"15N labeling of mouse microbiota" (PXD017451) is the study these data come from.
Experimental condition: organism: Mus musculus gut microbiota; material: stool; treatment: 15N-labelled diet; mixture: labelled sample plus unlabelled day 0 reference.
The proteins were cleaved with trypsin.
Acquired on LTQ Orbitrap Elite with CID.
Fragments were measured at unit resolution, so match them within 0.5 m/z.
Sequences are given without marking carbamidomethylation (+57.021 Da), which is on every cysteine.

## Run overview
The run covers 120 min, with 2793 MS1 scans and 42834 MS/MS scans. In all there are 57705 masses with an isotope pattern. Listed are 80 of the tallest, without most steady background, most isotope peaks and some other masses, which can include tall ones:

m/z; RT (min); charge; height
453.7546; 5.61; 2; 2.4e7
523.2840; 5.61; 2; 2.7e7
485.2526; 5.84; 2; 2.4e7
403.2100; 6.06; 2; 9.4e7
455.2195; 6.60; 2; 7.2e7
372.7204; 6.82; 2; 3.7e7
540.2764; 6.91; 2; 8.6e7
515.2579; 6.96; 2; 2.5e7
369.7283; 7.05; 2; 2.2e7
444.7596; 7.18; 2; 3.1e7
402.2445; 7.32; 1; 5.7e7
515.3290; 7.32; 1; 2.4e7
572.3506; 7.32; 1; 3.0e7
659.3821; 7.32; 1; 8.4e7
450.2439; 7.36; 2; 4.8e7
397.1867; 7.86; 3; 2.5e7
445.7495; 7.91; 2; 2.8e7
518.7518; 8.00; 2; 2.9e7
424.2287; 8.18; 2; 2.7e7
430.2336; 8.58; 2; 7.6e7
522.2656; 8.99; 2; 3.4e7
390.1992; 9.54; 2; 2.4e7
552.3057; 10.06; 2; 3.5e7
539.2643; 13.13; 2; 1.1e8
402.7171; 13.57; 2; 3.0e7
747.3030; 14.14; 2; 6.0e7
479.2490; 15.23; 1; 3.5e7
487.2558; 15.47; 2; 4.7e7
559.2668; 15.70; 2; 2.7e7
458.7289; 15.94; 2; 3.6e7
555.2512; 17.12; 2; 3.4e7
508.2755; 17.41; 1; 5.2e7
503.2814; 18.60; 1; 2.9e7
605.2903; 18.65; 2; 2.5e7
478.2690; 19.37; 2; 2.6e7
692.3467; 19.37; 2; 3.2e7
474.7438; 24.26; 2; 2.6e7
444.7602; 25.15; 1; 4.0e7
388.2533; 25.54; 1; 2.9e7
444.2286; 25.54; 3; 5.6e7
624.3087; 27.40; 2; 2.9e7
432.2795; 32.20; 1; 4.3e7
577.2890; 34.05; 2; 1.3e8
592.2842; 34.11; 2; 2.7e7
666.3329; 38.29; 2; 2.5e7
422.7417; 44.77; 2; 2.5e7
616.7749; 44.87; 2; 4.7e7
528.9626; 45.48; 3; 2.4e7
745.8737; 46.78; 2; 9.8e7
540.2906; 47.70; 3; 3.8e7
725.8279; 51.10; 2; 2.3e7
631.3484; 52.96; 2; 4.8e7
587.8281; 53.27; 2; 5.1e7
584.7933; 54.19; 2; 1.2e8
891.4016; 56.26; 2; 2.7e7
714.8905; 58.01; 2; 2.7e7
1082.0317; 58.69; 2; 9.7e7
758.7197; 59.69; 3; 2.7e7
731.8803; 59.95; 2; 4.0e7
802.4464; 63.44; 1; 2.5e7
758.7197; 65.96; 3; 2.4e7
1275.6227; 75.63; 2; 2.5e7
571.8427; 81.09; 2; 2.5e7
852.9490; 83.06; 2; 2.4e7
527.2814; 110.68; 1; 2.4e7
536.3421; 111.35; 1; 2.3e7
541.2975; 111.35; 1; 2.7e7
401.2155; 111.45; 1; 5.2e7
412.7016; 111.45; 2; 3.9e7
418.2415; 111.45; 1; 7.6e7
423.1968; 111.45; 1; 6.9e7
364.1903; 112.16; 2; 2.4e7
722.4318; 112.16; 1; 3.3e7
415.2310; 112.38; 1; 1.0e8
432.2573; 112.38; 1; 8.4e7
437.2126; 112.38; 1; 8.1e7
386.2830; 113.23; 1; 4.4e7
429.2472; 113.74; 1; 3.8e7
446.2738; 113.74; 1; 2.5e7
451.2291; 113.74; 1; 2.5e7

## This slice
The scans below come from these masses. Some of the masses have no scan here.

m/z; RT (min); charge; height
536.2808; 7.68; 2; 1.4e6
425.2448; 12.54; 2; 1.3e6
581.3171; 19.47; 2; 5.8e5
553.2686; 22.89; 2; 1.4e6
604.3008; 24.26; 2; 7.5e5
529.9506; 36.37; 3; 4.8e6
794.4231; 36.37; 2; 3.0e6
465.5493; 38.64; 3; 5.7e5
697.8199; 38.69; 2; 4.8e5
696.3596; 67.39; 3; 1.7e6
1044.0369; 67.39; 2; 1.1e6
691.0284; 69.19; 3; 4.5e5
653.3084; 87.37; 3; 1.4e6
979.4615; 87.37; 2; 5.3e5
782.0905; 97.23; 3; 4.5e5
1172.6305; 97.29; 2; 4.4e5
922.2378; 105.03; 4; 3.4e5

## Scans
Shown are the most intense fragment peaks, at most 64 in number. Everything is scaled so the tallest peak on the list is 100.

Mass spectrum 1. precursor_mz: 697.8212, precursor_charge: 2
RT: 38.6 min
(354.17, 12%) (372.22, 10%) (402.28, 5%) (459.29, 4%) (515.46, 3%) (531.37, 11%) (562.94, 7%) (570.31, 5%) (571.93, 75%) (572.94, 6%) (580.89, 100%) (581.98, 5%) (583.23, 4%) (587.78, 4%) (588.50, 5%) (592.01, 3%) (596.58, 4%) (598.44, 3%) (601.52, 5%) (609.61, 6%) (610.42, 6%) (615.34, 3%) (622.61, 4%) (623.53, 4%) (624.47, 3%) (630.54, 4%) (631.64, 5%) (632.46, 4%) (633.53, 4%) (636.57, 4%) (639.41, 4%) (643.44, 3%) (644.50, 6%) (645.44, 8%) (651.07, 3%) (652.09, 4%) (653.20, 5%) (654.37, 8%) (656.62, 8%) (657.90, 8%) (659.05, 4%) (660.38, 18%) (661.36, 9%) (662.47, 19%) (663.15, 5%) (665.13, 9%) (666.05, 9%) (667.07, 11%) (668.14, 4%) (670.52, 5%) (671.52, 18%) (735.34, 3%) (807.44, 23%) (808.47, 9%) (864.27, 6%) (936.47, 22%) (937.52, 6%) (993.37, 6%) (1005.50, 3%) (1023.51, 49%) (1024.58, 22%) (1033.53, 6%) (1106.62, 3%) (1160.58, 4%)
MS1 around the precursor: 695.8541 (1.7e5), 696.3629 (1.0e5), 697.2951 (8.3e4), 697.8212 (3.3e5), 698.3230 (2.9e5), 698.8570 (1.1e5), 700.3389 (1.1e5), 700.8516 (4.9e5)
Fragment matches: 402.28 y3 +INR, 531.37 y4 +E, 660.38 y5 +E, 807.44 y6 +F, 936.47 y7 +E, 1023.51 y8 +S, 1160.58 y9 +H, 580.89 y9++, 654.37 y10++ +F, 372.22 b3 +SFH, 459.29 b4 +S, 735.34 b6 +EF, 993.37 b8 +EE, 1106.62 b9 +I, 643.44 y5-NH3, 1005.50 y8-H2O, 571.93 y9-H2O++, 645.44 y10-H2O++, 354.17 b3-H2O, 570.31 b5-H2O, 661.36 y5 isotope, 808.47 y6 isotope, 937.52 y7 isotope, 1024.58 y8 isotope
Assignment: SFHSEFEEINR
Est. probability: 99%

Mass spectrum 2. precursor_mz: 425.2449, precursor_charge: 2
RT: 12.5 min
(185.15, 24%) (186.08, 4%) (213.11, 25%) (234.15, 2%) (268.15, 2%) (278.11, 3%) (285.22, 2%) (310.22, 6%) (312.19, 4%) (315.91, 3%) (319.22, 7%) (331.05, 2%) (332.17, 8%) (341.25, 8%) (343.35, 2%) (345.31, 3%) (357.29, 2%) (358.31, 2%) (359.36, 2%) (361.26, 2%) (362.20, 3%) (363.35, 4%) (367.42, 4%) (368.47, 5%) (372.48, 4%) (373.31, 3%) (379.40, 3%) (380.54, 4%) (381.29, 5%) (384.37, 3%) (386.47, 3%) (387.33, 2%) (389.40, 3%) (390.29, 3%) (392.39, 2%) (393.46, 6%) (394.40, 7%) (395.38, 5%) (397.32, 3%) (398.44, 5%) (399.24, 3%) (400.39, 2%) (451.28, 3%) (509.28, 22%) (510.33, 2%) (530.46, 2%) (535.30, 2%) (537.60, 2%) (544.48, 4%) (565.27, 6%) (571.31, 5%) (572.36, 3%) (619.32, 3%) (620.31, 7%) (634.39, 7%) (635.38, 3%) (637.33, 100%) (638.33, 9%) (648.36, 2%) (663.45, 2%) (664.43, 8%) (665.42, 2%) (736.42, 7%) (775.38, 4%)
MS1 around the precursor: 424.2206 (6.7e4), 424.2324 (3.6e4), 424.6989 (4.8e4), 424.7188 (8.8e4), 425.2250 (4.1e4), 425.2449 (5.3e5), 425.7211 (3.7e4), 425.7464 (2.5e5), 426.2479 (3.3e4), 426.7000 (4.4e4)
Fragment matches: 234.15 y2 +SK, 362.20 y3 +Q, 509.28 y4 +F, 637.33 y5 +Q, 736.42 y6 +V, 213.11 b2 +IV, 341.25 b3 +Q, 619.32 y5-H2O, 620.31 y5-NH3, 185.15 a2, 510.33 y4 isotope, 638.33 y5 isotope
Assignment: IVQFQSK
Est. probability: 99%

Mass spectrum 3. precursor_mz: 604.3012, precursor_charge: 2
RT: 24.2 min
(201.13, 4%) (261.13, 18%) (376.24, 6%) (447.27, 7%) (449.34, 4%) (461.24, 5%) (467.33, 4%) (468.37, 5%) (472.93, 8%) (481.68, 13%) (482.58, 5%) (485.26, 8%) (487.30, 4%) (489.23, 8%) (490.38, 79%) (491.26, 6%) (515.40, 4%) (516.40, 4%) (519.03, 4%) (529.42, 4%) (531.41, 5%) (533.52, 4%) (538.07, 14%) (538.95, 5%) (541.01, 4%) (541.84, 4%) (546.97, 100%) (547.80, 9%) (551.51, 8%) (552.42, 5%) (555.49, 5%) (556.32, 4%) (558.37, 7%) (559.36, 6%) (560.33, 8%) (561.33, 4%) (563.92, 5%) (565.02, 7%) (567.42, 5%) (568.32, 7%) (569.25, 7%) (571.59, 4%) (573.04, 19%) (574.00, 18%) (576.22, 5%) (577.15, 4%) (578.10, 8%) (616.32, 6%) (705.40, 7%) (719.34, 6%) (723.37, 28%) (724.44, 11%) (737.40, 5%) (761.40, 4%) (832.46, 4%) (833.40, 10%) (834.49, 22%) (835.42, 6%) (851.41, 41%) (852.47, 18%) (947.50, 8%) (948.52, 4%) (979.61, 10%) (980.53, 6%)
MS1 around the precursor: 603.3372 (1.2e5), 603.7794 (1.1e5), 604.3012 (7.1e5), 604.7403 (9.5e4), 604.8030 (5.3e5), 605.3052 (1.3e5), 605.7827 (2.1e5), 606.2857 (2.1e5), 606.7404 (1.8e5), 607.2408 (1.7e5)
Fragment matches: 261.13 y3 +GGK, 376.24 y4 +D, 447.27 y5 +A, 723.37 y7 +EF, 851.41 y8 +Q, 979.61 y9 +K, 490.38 y9++, 546.97 y10++ +I, 485.26 b4, 761.40 b6 +EF, 832.46 b7 +A, 947.50 b8 +D, 576.22 y6-H2O, 705.40 y7-H2O, 833.40 y8-H2O, 467.33 b4-H2O, 468.37 b4-NH3, 201.13 a2, 724.44 y7 isotope, 852.47 y8 isotope, 948.52 b8 isotope, 980.53 y9 isotope
Assignment: DIKQEFADGGK
Est. probability: 99%

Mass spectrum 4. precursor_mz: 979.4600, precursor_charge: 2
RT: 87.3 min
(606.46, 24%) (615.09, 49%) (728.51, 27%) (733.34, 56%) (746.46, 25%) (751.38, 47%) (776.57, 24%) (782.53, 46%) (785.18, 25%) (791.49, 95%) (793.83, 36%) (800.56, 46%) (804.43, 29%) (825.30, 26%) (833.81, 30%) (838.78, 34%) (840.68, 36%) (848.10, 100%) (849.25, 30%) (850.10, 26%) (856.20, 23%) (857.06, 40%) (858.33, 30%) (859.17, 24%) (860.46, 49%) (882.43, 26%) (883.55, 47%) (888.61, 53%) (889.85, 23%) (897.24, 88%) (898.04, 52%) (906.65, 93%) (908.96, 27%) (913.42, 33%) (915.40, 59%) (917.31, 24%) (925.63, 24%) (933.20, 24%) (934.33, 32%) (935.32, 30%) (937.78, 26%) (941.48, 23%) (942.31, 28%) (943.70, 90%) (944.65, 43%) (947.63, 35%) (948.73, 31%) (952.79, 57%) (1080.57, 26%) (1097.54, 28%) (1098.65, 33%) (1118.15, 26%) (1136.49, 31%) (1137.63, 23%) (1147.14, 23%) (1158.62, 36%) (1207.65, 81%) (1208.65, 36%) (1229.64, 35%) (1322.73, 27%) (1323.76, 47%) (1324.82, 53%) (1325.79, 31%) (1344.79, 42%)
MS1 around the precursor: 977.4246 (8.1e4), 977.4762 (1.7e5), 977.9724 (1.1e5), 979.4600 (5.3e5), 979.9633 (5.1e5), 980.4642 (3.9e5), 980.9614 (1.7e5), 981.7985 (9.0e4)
Fragment matches: 746.46 y7, 860.46 y8 +N, 1158.62 y10 +FE[+21.9819], 1229.64 y11 +A, 1344.79 y12 +D, 800.56 b7, 947.63 b8 +F, 1098.65 b9 +E[+21.9819], 1080.57 b9-H2O, 728.51 y7-H2O or y13-H2O++
Assignment: EIELEDAFENMGAQLVK + a sodium ion in place of a proton (+21.982 Da) (site open)
Est. probability: 90%

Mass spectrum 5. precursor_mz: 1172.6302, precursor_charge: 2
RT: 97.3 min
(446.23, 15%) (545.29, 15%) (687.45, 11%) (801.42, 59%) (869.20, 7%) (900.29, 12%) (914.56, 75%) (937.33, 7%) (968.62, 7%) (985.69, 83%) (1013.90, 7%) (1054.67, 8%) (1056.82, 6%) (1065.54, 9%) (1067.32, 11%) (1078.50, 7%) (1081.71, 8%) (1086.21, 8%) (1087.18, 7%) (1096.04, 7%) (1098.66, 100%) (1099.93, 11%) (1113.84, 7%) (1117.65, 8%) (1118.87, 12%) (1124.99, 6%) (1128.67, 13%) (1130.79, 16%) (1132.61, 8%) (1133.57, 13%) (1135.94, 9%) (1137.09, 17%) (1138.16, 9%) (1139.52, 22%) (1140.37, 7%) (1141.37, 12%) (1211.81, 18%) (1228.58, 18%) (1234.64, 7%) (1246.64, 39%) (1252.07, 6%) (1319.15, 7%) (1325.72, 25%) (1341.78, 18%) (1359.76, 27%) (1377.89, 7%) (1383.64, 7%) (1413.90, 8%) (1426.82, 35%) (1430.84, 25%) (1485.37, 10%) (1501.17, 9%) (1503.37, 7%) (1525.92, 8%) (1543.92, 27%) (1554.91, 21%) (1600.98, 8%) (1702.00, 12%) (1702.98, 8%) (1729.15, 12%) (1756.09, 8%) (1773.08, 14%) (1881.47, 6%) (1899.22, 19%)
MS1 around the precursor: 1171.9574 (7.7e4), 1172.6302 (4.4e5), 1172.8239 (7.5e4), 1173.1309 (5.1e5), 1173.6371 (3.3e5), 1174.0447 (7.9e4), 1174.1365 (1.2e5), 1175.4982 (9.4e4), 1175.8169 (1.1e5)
Fragment matches: 446.23 y4, 545.29 y5 +V, 687.45 y7 +AA, 801.42 y8 +N, 914.56 y9 +L, 985.69 y10 +A, 1098.66 y11 +L, 1211.81 y12 +I, 1325.72 y13 +N, 1426.82 y14 +T, 1554.91 y15 +Q, 1702.00 y16 +F, 1773.08 y17 +A, 1065.54 y20++ +EDI, 1133.57 b10, 1246.64 b11 +I, 1359.76 b12 +L, 1430.84 b13 +A, 1543.92 b14 +L, 968.62 y10-NH3, 1081.71 y11-NH3, 1756.09 y17-NH3, 1056.82 y20-H2O++, 1228.58 b11-H2O, 1341.78 b12-H2O, 1525.92 b14-H2O, 1702.98 y16 isotope
Assignment: TIEDIAFQTNILALNAAVEAAR
Est. probability: 99%

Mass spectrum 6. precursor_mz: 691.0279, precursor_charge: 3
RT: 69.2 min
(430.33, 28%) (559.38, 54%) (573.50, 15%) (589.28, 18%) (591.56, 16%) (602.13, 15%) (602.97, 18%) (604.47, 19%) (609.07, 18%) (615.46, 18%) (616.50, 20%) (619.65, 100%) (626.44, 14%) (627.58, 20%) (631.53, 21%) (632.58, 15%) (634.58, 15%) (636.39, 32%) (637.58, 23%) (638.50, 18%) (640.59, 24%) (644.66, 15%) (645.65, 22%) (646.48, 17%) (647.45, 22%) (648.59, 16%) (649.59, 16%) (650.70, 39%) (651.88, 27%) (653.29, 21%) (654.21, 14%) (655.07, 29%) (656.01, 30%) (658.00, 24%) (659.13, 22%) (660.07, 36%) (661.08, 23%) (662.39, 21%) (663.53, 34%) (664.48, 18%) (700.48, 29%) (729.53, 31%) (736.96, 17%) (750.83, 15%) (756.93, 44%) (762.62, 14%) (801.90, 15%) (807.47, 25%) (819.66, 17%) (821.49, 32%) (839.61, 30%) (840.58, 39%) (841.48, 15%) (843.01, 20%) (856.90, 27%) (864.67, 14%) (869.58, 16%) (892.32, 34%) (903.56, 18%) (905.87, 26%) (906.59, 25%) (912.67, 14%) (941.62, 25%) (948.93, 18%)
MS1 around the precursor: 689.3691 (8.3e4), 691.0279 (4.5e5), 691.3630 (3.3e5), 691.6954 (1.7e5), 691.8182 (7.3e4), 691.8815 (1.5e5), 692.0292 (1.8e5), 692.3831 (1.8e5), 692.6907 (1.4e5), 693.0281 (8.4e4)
Fragment matches: 430.33 y4, 559.38 y5 +E, 729.53 y7 +GL, 807.47 y15++, 843.01 y16++ +A, 636.39 b12++, 700.48 b14++ +AG, 756.93 b15++ +L, 821.49 b16++ +E, 892.32 b18++ +AA
Assignment: AAMLAIMNPDDKAGLEAALR
Est. probability: 99%

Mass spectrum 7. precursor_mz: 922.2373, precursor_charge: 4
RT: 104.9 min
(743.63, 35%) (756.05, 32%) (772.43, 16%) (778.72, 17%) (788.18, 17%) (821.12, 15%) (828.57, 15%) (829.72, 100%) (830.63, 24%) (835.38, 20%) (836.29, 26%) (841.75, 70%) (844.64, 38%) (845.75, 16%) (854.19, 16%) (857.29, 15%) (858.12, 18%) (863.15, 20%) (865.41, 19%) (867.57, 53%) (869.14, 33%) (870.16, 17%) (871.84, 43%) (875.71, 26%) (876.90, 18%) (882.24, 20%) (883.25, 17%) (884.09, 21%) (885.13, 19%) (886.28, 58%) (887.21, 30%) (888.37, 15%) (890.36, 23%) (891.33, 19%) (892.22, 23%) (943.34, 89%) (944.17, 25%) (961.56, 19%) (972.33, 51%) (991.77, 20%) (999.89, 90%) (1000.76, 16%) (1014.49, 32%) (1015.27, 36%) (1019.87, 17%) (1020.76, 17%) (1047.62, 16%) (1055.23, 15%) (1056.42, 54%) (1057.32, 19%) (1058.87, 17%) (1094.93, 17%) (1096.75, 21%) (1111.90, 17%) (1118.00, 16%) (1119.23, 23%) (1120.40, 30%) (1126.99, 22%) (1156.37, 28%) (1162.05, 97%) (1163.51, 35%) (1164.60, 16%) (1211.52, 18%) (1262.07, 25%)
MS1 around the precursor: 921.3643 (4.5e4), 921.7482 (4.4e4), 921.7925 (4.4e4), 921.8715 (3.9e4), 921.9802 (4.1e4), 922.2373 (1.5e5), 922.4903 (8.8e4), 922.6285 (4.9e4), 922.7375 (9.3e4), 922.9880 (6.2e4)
Fragment matches: 772.43 y7, 756.05 y13++, 943.34 y16++ +NLF, 999.89 y17++ +L, 1056.42 y18++ +L, 1120.40 y19++ +Q, 841.75 y21+++ +PW, 1163.51 b11, 844.64 b15++, 1014.49 b18++ +LNL, 1164.60 b11 isotope
Assignment: TTPVIDGHNDLPWQLLNLFNNQLLRPDADLNK at M+1
Est. probability: 40%
Alternatives: TTPVIDGHNDLPWQLLNLFNN[+0.9840]QLLRPDADLNK [10%]; TTPVIDGHNDLPWQLLNLFN[+0.9840]NQLLRPDADLNK [10%]; TTPVIDGHNDLPWQLLN[+0.9840]LFNNQLLRPDADLNK [10%]

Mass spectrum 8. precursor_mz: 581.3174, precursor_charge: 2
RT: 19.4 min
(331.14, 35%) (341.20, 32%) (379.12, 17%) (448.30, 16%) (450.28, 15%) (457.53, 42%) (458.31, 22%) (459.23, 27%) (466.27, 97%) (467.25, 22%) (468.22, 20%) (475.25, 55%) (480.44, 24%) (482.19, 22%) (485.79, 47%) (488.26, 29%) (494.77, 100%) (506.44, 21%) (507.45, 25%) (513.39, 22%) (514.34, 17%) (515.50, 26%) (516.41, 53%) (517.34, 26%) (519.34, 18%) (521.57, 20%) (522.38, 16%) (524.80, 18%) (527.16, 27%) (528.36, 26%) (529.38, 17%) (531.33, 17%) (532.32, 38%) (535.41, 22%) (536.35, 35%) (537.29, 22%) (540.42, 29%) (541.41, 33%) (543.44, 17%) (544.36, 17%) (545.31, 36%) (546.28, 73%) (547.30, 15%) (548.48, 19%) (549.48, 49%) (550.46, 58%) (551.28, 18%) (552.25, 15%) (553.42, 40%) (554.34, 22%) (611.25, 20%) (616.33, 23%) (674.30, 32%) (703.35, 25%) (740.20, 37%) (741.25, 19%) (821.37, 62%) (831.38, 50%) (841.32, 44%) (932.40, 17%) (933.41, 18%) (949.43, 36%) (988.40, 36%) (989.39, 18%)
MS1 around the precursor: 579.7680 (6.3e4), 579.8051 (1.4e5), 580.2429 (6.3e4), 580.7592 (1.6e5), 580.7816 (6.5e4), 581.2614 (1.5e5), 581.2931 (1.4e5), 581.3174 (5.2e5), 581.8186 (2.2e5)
Against scan 2, this peptide measures about 312.15 Da heavier. Recurring here: that scan's b3. Shifted by that mass: scan 2's y2 to 546.28 (y5 here), y3 to 674.30 (y6 here), y4 to 821.37 (y7 here), y5 to 949.43 (y8 here).
Fragment matches: 331.14 y3 +PNT, 459.23 y4 +K, 546.28 y5 +S, 674.30 y6 +Q, 821.37 y7 +F, 949.43 y8 +Q, 475.25 y8++, 524.80 y9++ +V, 341.20 b3 +IVQ, 488.26 b4 +F, 616.33 b5 +Q, 703.35 b6 +S, 831.38 b7 +K, 932.40 y8-NH3, 547.30 y5 isotope
Assignment: IVQFQSKPNT
Est. probability: 99%

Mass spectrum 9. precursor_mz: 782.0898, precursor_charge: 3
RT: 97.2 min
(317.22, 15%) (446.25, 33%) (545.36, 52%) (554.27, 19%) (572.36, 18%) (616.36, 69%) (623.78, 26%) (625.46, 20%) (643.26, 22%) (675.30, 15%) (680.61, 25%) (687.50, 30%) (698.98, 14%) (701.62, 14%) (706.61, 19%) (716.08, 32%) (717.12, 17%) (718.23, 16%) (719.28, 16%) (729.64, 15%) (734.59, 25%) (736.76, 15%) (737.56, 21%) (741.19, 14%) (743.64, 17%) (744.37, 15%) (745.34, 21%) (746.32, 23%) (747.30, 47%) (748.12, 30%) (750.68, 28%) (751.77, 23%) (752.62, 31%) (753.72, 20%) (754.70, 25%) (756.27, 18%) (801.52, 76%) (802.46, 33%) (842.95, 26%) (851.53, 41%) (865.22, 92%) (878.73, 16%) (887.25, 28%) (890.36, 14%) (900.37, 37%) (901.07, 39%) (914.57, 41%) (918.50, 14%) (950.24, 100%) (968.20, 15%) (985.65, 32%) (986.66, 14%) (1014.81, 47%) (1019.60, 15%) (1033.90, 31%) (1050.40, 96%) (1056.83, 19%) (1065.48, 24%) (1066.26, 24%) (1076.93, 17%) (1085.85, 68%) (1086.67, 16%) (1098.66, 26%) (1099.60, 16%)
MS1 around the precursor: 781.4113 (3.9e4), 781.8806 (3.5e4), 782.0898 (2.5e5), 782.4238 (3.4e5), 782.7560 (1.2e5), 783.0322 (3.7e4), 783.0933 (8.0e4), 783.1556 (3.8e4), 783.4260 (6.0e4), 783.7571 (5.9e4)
The same neutral mass as scan 5, in a different charge state and at about the same time. Recurring here: scan 5's y4, y5, y7, y8, y9, y10 and y11.
Fragment matches: 317.22 y3 +AAR, 446.25 y4 +E, 545.36 y5 +V, 616.36 y6 +A, 687.50 y7 +A, 801.52 y8 +N, 914.57 y9 +L, 985.65 y10 +A, 1098.66 y11 +L, 851.53 y16++, 887.25 y17++ +A, 572.36 b5, 918.50 b8 +AFQ, 1019.60 b9 +T, 623.78 b11++ +NI, 680.61 b12++ +L, 716.08 b13++ +A, 865.22 b16++ +LNA, 950.24 b18++ +AV, 1014.81 b19++ +E, 1050.40 b20++ +A, 1085.85 b21++ +A, 802.46 y8 isotope, 986.66 y10 isotope, 1099.60 y11 isotope
Assignment: TIEDIAFQTNILALNAAVEAAR
Est. probability: 99%

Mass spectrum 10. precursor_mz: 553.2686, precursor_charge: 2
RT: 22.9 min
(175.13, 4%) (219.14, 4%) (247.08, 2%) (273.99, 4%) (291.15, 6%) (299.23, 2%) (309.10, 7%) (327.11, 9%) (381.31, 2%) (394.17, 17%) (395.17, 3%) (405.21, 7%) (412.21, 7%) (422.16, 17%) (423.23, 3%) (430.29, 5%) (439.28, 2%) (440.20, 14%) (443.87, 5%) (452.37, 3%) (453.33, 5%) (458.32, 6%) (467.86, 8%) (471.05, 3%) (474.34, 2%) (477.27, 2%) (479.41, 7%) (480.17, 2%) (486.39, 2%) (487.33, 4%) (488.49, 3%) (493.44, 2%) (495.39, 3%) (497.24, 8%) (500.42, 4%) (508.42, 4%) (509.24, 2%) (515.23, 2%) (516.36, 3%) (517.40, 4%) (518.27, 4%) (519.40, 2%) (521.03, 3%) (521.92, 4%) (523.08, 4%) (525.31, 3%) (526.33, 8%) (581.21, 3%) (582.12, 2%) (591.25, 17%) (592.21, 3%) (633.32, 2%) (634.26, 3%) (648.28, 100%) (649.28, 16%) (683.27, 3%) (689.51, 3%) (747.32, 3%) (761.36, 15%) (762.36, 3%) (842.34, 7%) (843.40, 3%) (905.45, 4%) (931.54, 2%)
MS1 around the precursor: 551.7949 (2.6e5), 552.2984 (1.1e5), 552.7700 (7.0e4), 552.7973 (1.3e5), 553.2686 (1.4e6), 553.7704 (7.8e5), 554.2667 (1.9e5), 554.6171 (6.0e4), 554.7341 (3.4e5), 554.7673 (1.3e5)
Fragment matches: 175.13 y1 +R, 405.21 y3 +MV, 591.25 y5 +GE, 648.28 y6 +G, 761.36 y7 +I, 905.45 y9 +GS, 458.32 b5, 515.23 b6 +G, 931.54 b10, 327.11 b4-H2O, 440.20 b5-H2O, 497.24 b6-H2O, 683.27 b8-H2O, 592.21 y5 isotope, 649.28 y6 isotope, 762.36 y7 isotope
Assignment: EAGSIGGEMVR
Est. probability: 99%

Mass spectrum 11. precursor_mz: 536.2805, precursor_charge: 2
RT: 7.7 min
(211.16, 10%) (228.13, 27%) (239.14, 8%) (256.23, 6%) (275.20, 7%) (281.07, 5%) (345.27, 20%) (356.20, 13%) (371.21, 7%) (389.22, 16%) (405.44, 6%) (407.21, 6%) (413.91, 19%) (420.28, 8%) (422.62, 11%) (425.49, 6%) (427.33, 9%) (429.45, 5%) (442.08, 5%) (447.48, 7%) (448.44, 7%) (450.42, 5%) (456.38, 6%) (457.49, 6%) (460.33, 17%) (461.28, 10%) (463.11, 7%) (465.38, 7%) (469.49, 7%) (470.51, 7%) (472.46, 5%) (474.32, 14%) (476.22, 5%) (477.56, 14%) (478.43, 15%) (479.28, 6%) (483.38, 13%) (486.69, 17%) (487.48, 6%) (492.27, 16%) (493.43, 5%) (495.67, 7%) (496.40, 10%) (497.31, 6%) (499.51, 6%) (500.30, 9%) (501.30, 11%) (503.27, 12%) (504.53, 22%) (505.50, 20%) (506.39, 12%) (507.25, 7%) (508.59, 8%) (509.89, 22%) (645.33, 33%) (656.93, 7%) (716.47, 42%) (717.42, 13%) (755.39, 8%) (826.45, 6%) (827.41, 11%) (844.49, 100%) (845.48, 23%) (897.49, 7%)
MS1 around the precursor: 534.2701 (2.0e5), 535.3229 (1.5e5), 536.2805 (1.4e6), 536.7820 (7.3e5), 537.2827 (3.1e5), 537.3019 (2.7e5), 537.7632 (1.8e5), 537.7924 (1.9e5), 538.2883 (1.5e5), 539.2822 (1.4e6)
Fragment matches: 345.27 y3 +GIR, 460.33 y4 +D, 645.33 y6 +NA, 716.47 y7 +A, 844.49 y8 +Q, 486.69 y9++ +Q, 228.13 b2 +VQ, 356.20 b3 +Q, 427.33 b4 +A, 897.49 b9, 826.45 y8-H2O, 827.41 y8-NH3, 211.16 b2-NH3, 717.42 y7 isotope, 845.48 y8 isotope
Assignment: VQQANADGIR
Est. probability: 99%

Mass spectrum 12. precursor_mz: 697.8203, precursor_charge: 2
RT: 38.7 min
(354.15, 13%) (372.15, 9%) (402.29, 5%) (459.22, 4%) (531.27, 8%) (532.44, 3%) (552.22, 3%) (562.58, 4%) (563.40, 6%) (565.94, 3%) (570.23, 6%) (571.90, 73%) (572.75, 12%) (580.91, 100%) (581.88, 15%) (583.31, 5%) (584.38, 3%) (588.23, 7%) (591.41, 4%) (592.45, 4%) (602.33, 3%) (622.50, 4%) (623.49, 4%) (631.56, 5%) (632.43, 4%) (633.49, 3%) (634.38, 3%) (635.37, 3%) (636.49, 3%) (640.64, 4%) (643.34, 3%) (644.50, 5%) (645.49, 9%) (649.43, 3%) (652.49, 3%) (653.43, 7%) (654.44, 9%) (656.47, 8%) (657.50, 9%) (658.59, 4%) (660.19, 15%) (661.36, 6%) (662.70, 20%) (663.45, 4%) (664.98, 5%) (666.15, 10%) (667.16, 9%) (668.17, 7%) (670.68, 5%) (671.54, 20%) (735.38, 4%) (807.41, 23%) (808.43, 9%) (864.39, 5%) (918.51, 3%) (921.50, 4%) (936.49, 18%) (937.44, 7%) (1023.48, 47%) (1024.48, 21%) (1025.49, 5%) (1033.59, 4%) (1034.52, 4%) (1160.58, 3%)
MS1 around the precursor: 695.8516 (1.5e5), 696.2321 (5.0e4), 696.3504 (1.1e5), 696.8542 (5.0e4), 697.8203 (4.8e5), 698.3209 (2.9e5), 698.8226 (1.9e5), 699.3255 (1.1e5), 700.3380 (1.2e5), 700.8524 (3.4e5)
The same precursor as scan 1 and at about the same time. Shared peaks include scan 1's y4, y5, y6, y7, y8, y9, y9++ and y10++.
Fragment matches: 402.29 y3 +INR, 531.27 y4 +E, 660.19 y5 +E, 807.41 y6 +F, 936.49 y7 +E, 1023.48 y8 +S, 1160.58 y9 +H, 580.91 y9++, 654.44 y10++ +F, 372.15 b3 +SFH, 459.22 b4 +S, 588.23 b5 +E, 735.38 b6 +F, 864.39 b7 +E, 643.34 y5-NH3, 918.51 y7-H2O, 571.90 y9-H2O++, 645.49 y10-H2O++, 354.15 b3-H2O, 570.23 b5-H2O, 532.44 y4 isotope, 661.36 y5 isotope, 808.43 y6 isotope, 937.44 y7 isotope, 1024.48 y8 isotope
Assignment: SFHSEFEEINR
Est. probability: 99%

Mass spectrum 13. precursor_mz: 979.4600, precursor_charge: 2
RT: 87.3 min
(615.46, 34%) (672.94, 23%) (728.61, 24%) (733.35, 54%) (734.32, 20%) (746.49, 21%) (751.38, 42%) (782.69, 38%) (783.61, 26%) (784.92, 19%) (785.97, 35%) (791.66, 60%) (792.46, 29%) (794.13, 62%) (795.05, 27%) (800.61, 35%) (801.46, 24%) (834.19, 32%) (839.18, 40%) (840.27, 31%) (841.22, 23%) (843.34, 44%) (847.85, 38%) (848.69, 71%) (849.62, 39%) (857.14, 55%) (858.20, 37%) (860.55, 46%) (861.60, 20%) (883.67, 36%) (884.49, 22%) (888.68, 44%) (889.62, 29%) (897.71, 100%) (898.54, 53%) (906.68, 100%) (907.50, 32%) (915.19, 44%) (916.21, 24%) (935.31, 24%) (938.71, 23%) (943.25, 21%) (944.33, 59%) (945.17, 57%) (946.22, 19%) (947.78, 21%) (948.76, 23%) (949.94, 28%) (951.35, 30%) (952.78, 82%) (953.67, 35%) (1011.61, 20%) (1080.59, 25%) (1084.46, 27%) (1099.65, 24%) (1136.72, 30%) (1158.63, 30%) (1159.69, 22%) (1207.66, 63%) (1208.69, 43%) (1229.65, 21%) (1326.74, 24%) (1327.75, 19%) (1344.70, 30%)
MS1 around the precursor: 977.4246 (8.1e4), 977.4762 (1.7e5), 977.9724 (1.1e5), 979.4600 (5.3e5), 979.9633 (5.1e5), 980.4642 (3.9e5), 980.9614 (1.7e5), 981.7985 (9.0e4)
Fragment matches: no ion series assigned
Assignment: unknown

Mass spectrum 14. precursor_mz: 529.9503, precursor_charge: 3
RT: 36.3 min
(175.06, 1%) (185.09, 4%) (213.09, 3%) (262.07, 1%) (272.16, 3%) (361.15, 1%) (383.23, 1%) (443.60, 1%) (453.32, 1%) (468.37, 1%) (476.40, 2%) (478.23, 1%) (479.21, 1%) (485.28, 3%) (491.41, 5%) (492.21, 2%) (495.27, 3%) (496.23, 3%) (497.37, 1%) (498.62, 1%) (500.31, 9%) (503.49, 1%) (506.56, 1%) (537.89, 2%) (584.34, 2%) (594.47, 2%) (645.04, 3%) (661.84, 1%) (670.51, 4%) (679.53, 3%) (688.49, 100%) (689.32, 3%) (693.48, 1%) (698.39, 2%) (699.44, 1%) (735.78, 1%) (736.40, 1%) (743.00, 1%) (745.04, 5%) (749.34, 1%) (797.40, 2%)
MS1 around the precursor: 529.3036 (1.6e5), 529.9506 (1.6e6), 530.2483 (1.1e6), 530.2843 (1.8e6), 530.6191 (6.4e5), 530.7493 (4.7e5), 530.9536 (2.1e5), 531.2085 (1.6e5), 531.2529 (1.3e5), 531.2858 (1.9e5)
Fragment matches: 537.89 y10++, 594.47 y11++ +I, 645.04 y12++ +T, 688.49 y13++ +S, 745.04 y14++ +I, 213.09 b2 +VI, 679.53 y13-H2O++, 496.23 b5-H2O, 185.09 a2, 272.16 a3, 497.37 b5-H2O isotope
Assignment: VISTITSHGPGYLDK
Est. probability: 99%

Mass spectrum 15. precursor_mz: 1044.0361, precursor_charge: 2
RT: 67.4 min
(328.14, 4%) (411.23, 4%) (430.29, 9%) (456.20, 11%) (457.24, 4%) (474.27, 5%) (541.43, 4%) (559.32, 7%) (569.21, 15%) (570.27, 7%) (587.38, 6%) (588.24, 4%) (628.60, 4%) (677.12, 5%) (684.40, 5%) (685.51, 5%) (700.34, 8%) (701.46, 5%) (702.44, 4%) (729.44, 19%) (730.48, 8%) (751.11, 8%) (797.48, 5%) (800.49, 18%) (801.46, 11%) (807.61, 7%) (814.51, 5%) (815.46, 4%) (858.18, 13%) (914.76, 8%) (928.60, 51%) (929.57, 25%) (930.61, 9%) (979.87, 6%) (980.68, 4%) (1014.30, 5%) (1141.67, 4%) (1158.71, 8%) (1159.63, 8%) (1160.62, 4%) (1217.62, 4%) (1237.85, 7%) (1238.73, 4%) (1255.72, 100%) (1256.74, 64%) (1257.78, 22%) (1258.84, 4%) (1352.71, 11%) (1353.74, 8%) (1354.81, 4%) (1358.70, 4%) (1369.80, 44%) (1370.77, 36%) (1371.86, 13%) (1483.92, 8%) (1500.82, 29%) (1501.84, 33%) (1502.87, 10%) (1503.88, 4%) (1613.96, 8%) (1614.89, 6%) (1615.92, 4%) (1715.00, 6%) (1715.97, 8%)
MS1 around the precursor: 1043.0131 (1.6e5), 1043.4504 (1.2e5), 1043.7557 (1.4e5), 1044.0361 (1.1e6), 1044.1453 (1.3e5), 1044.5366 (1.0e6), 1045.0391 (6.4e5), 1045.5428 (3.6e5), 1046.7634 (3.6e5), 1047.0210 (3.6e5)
Against scan 6, this peptide measures about 16.00 Da heavier. Shared peaks include that scan's y4, y7 and y15++.
Fragment matches: 430.29 y4, 729.44 y7 +GLE, 800.49 y8 +A, 928.60 y9 +K, 1158.71 y11 +DD, 1255.72 y12 +P, 628.60 y12++, 1369.80 y13 +N, 1500.82 y14 +M, 751.11 y14++, 1613.96 y15 +I, 807.61 y15++, 474.27 b5, 587.38 b6 +I, 1358.70 b13, 541.43 y5-H2O, 1237.85 y12-H2O, 1352.71 y13-NH3, 456.20 b5-H2O, 700.34 b7-H2O, 814.51 b8-H2O, 730.48 y7 isotope, 801.46 y8 isotope, 1256.74 y12 isotope, 1353.74 y13-NH3 isotope, 1370.77 y13 isotope, 1501.84 y14 isotope, 1614.89 y15 isotope
Assignment: AAM[+15.9949]LAIMNPDDKAGLEAALR
Est. probability: 99%

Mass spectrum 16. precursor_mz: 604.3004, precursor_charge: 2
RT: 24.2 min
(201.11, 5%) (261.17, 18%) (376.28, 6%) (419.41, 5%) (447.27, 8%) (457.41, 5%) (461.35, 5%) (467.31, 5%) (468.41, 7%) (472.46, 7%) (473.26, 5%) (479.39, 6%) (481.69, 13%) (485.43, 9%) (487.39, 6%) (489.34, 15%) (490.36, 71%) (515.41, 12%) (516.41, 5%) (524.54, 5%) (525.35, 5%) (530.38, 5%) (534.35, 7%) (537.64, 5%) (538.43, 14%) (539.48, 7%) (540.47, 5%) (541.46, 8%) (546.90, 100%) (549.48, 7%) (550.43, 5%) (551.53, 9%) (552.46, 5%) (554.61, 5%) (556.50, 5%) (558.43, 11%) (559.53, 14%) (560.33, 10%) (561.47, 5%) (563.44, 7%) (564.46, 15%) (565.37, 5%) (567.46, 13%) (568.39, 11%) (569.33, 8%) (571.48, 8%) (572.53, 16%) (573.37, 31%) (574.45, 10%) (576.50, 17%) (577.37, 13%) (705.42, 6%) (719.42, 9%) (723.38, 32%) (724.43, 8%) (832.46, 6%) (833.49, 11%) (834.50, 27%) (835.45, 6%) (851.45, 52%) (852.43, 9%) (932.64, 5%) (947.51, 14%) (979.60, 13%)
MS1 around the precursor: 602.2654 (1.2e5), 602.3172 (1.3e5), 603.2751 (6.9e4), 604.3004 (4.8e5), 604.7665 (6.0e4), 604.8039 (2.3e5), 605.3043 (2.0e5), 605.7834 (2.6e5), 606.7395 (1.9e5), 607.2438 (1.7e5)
Same precursor as scan 3 and at about the same time. Shared peaks include scan 3's y3, y4, y5, y7, y8, y9, y9++ and y10++.
Fragment matches: 261.17 y3 +GGK, 376.28 y4 +D, 447.27 y5 +A, 723.38 y7 +EF, 851.45 y8 +Q, 979.60 y9 +K, 490.36 y9++, 546.90 y10++ +I, 485.43 b4, 832.46 b7 +EFA, 947.51 b8 +D, 705.42 y7-H2O, 833.49 y8-H2O, 834.50 y8-NH3, 467.31 b4-H2O, 468.41 b4-NH3, 201.11 a2, 457.41 a4, 724.43 y7 isotope, 835.45 y8-NH3 isotope, 852.43 y8 isotope
Assignment: DIKQEFADGGK
Est. probability: 99%

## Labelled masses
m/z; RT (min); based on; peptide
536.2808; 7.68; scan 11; VQQANADGIR
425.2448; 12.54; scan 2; IVQFQSK
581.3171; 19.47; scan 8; IVQFQSKPNT
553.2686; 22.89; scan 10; EAGSIGGEMVR
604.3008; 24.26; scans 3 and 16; DIKQEFADGGK
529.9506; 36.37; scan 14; VISTITSHGPGYLDK
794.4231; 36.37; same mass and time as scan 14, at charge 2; VISTITSHGPGYLDK
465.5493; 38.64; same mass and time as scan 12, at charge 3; SFHSEFEEINR
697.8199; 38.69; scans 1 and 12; SFHSEFEEINR
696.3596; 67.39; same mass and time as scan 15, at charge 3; AAM[+15.9949]LAIMNPDDKAGLEAALR
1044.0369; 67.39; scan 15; AAM[+15.9949]LAIMNPDDKAGLEAALR
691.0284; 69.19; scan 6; AAMLAIMNPDDKAGLEAALR
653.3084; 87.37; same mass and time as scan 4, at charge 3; EIELEDAFENMGAQLVK, carrying a sodium ion in place of a proton (+21.982 Da) at an undetermined site
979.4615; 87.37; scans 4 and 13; EIELEDAFENMGAQLVK with a sodium ion in place of a proton (+21.982 Da) (unlocalised)
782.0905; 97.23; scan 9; TIEDIAFQTNILALNAAVEAAR
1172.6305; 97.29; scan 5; TIEDIAFQTNILALNAAVEAAR
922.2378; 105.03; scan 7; TTPVIDGHNDLPWQLLNLFNNQLLRPDADLNK at M+1 (only a guess)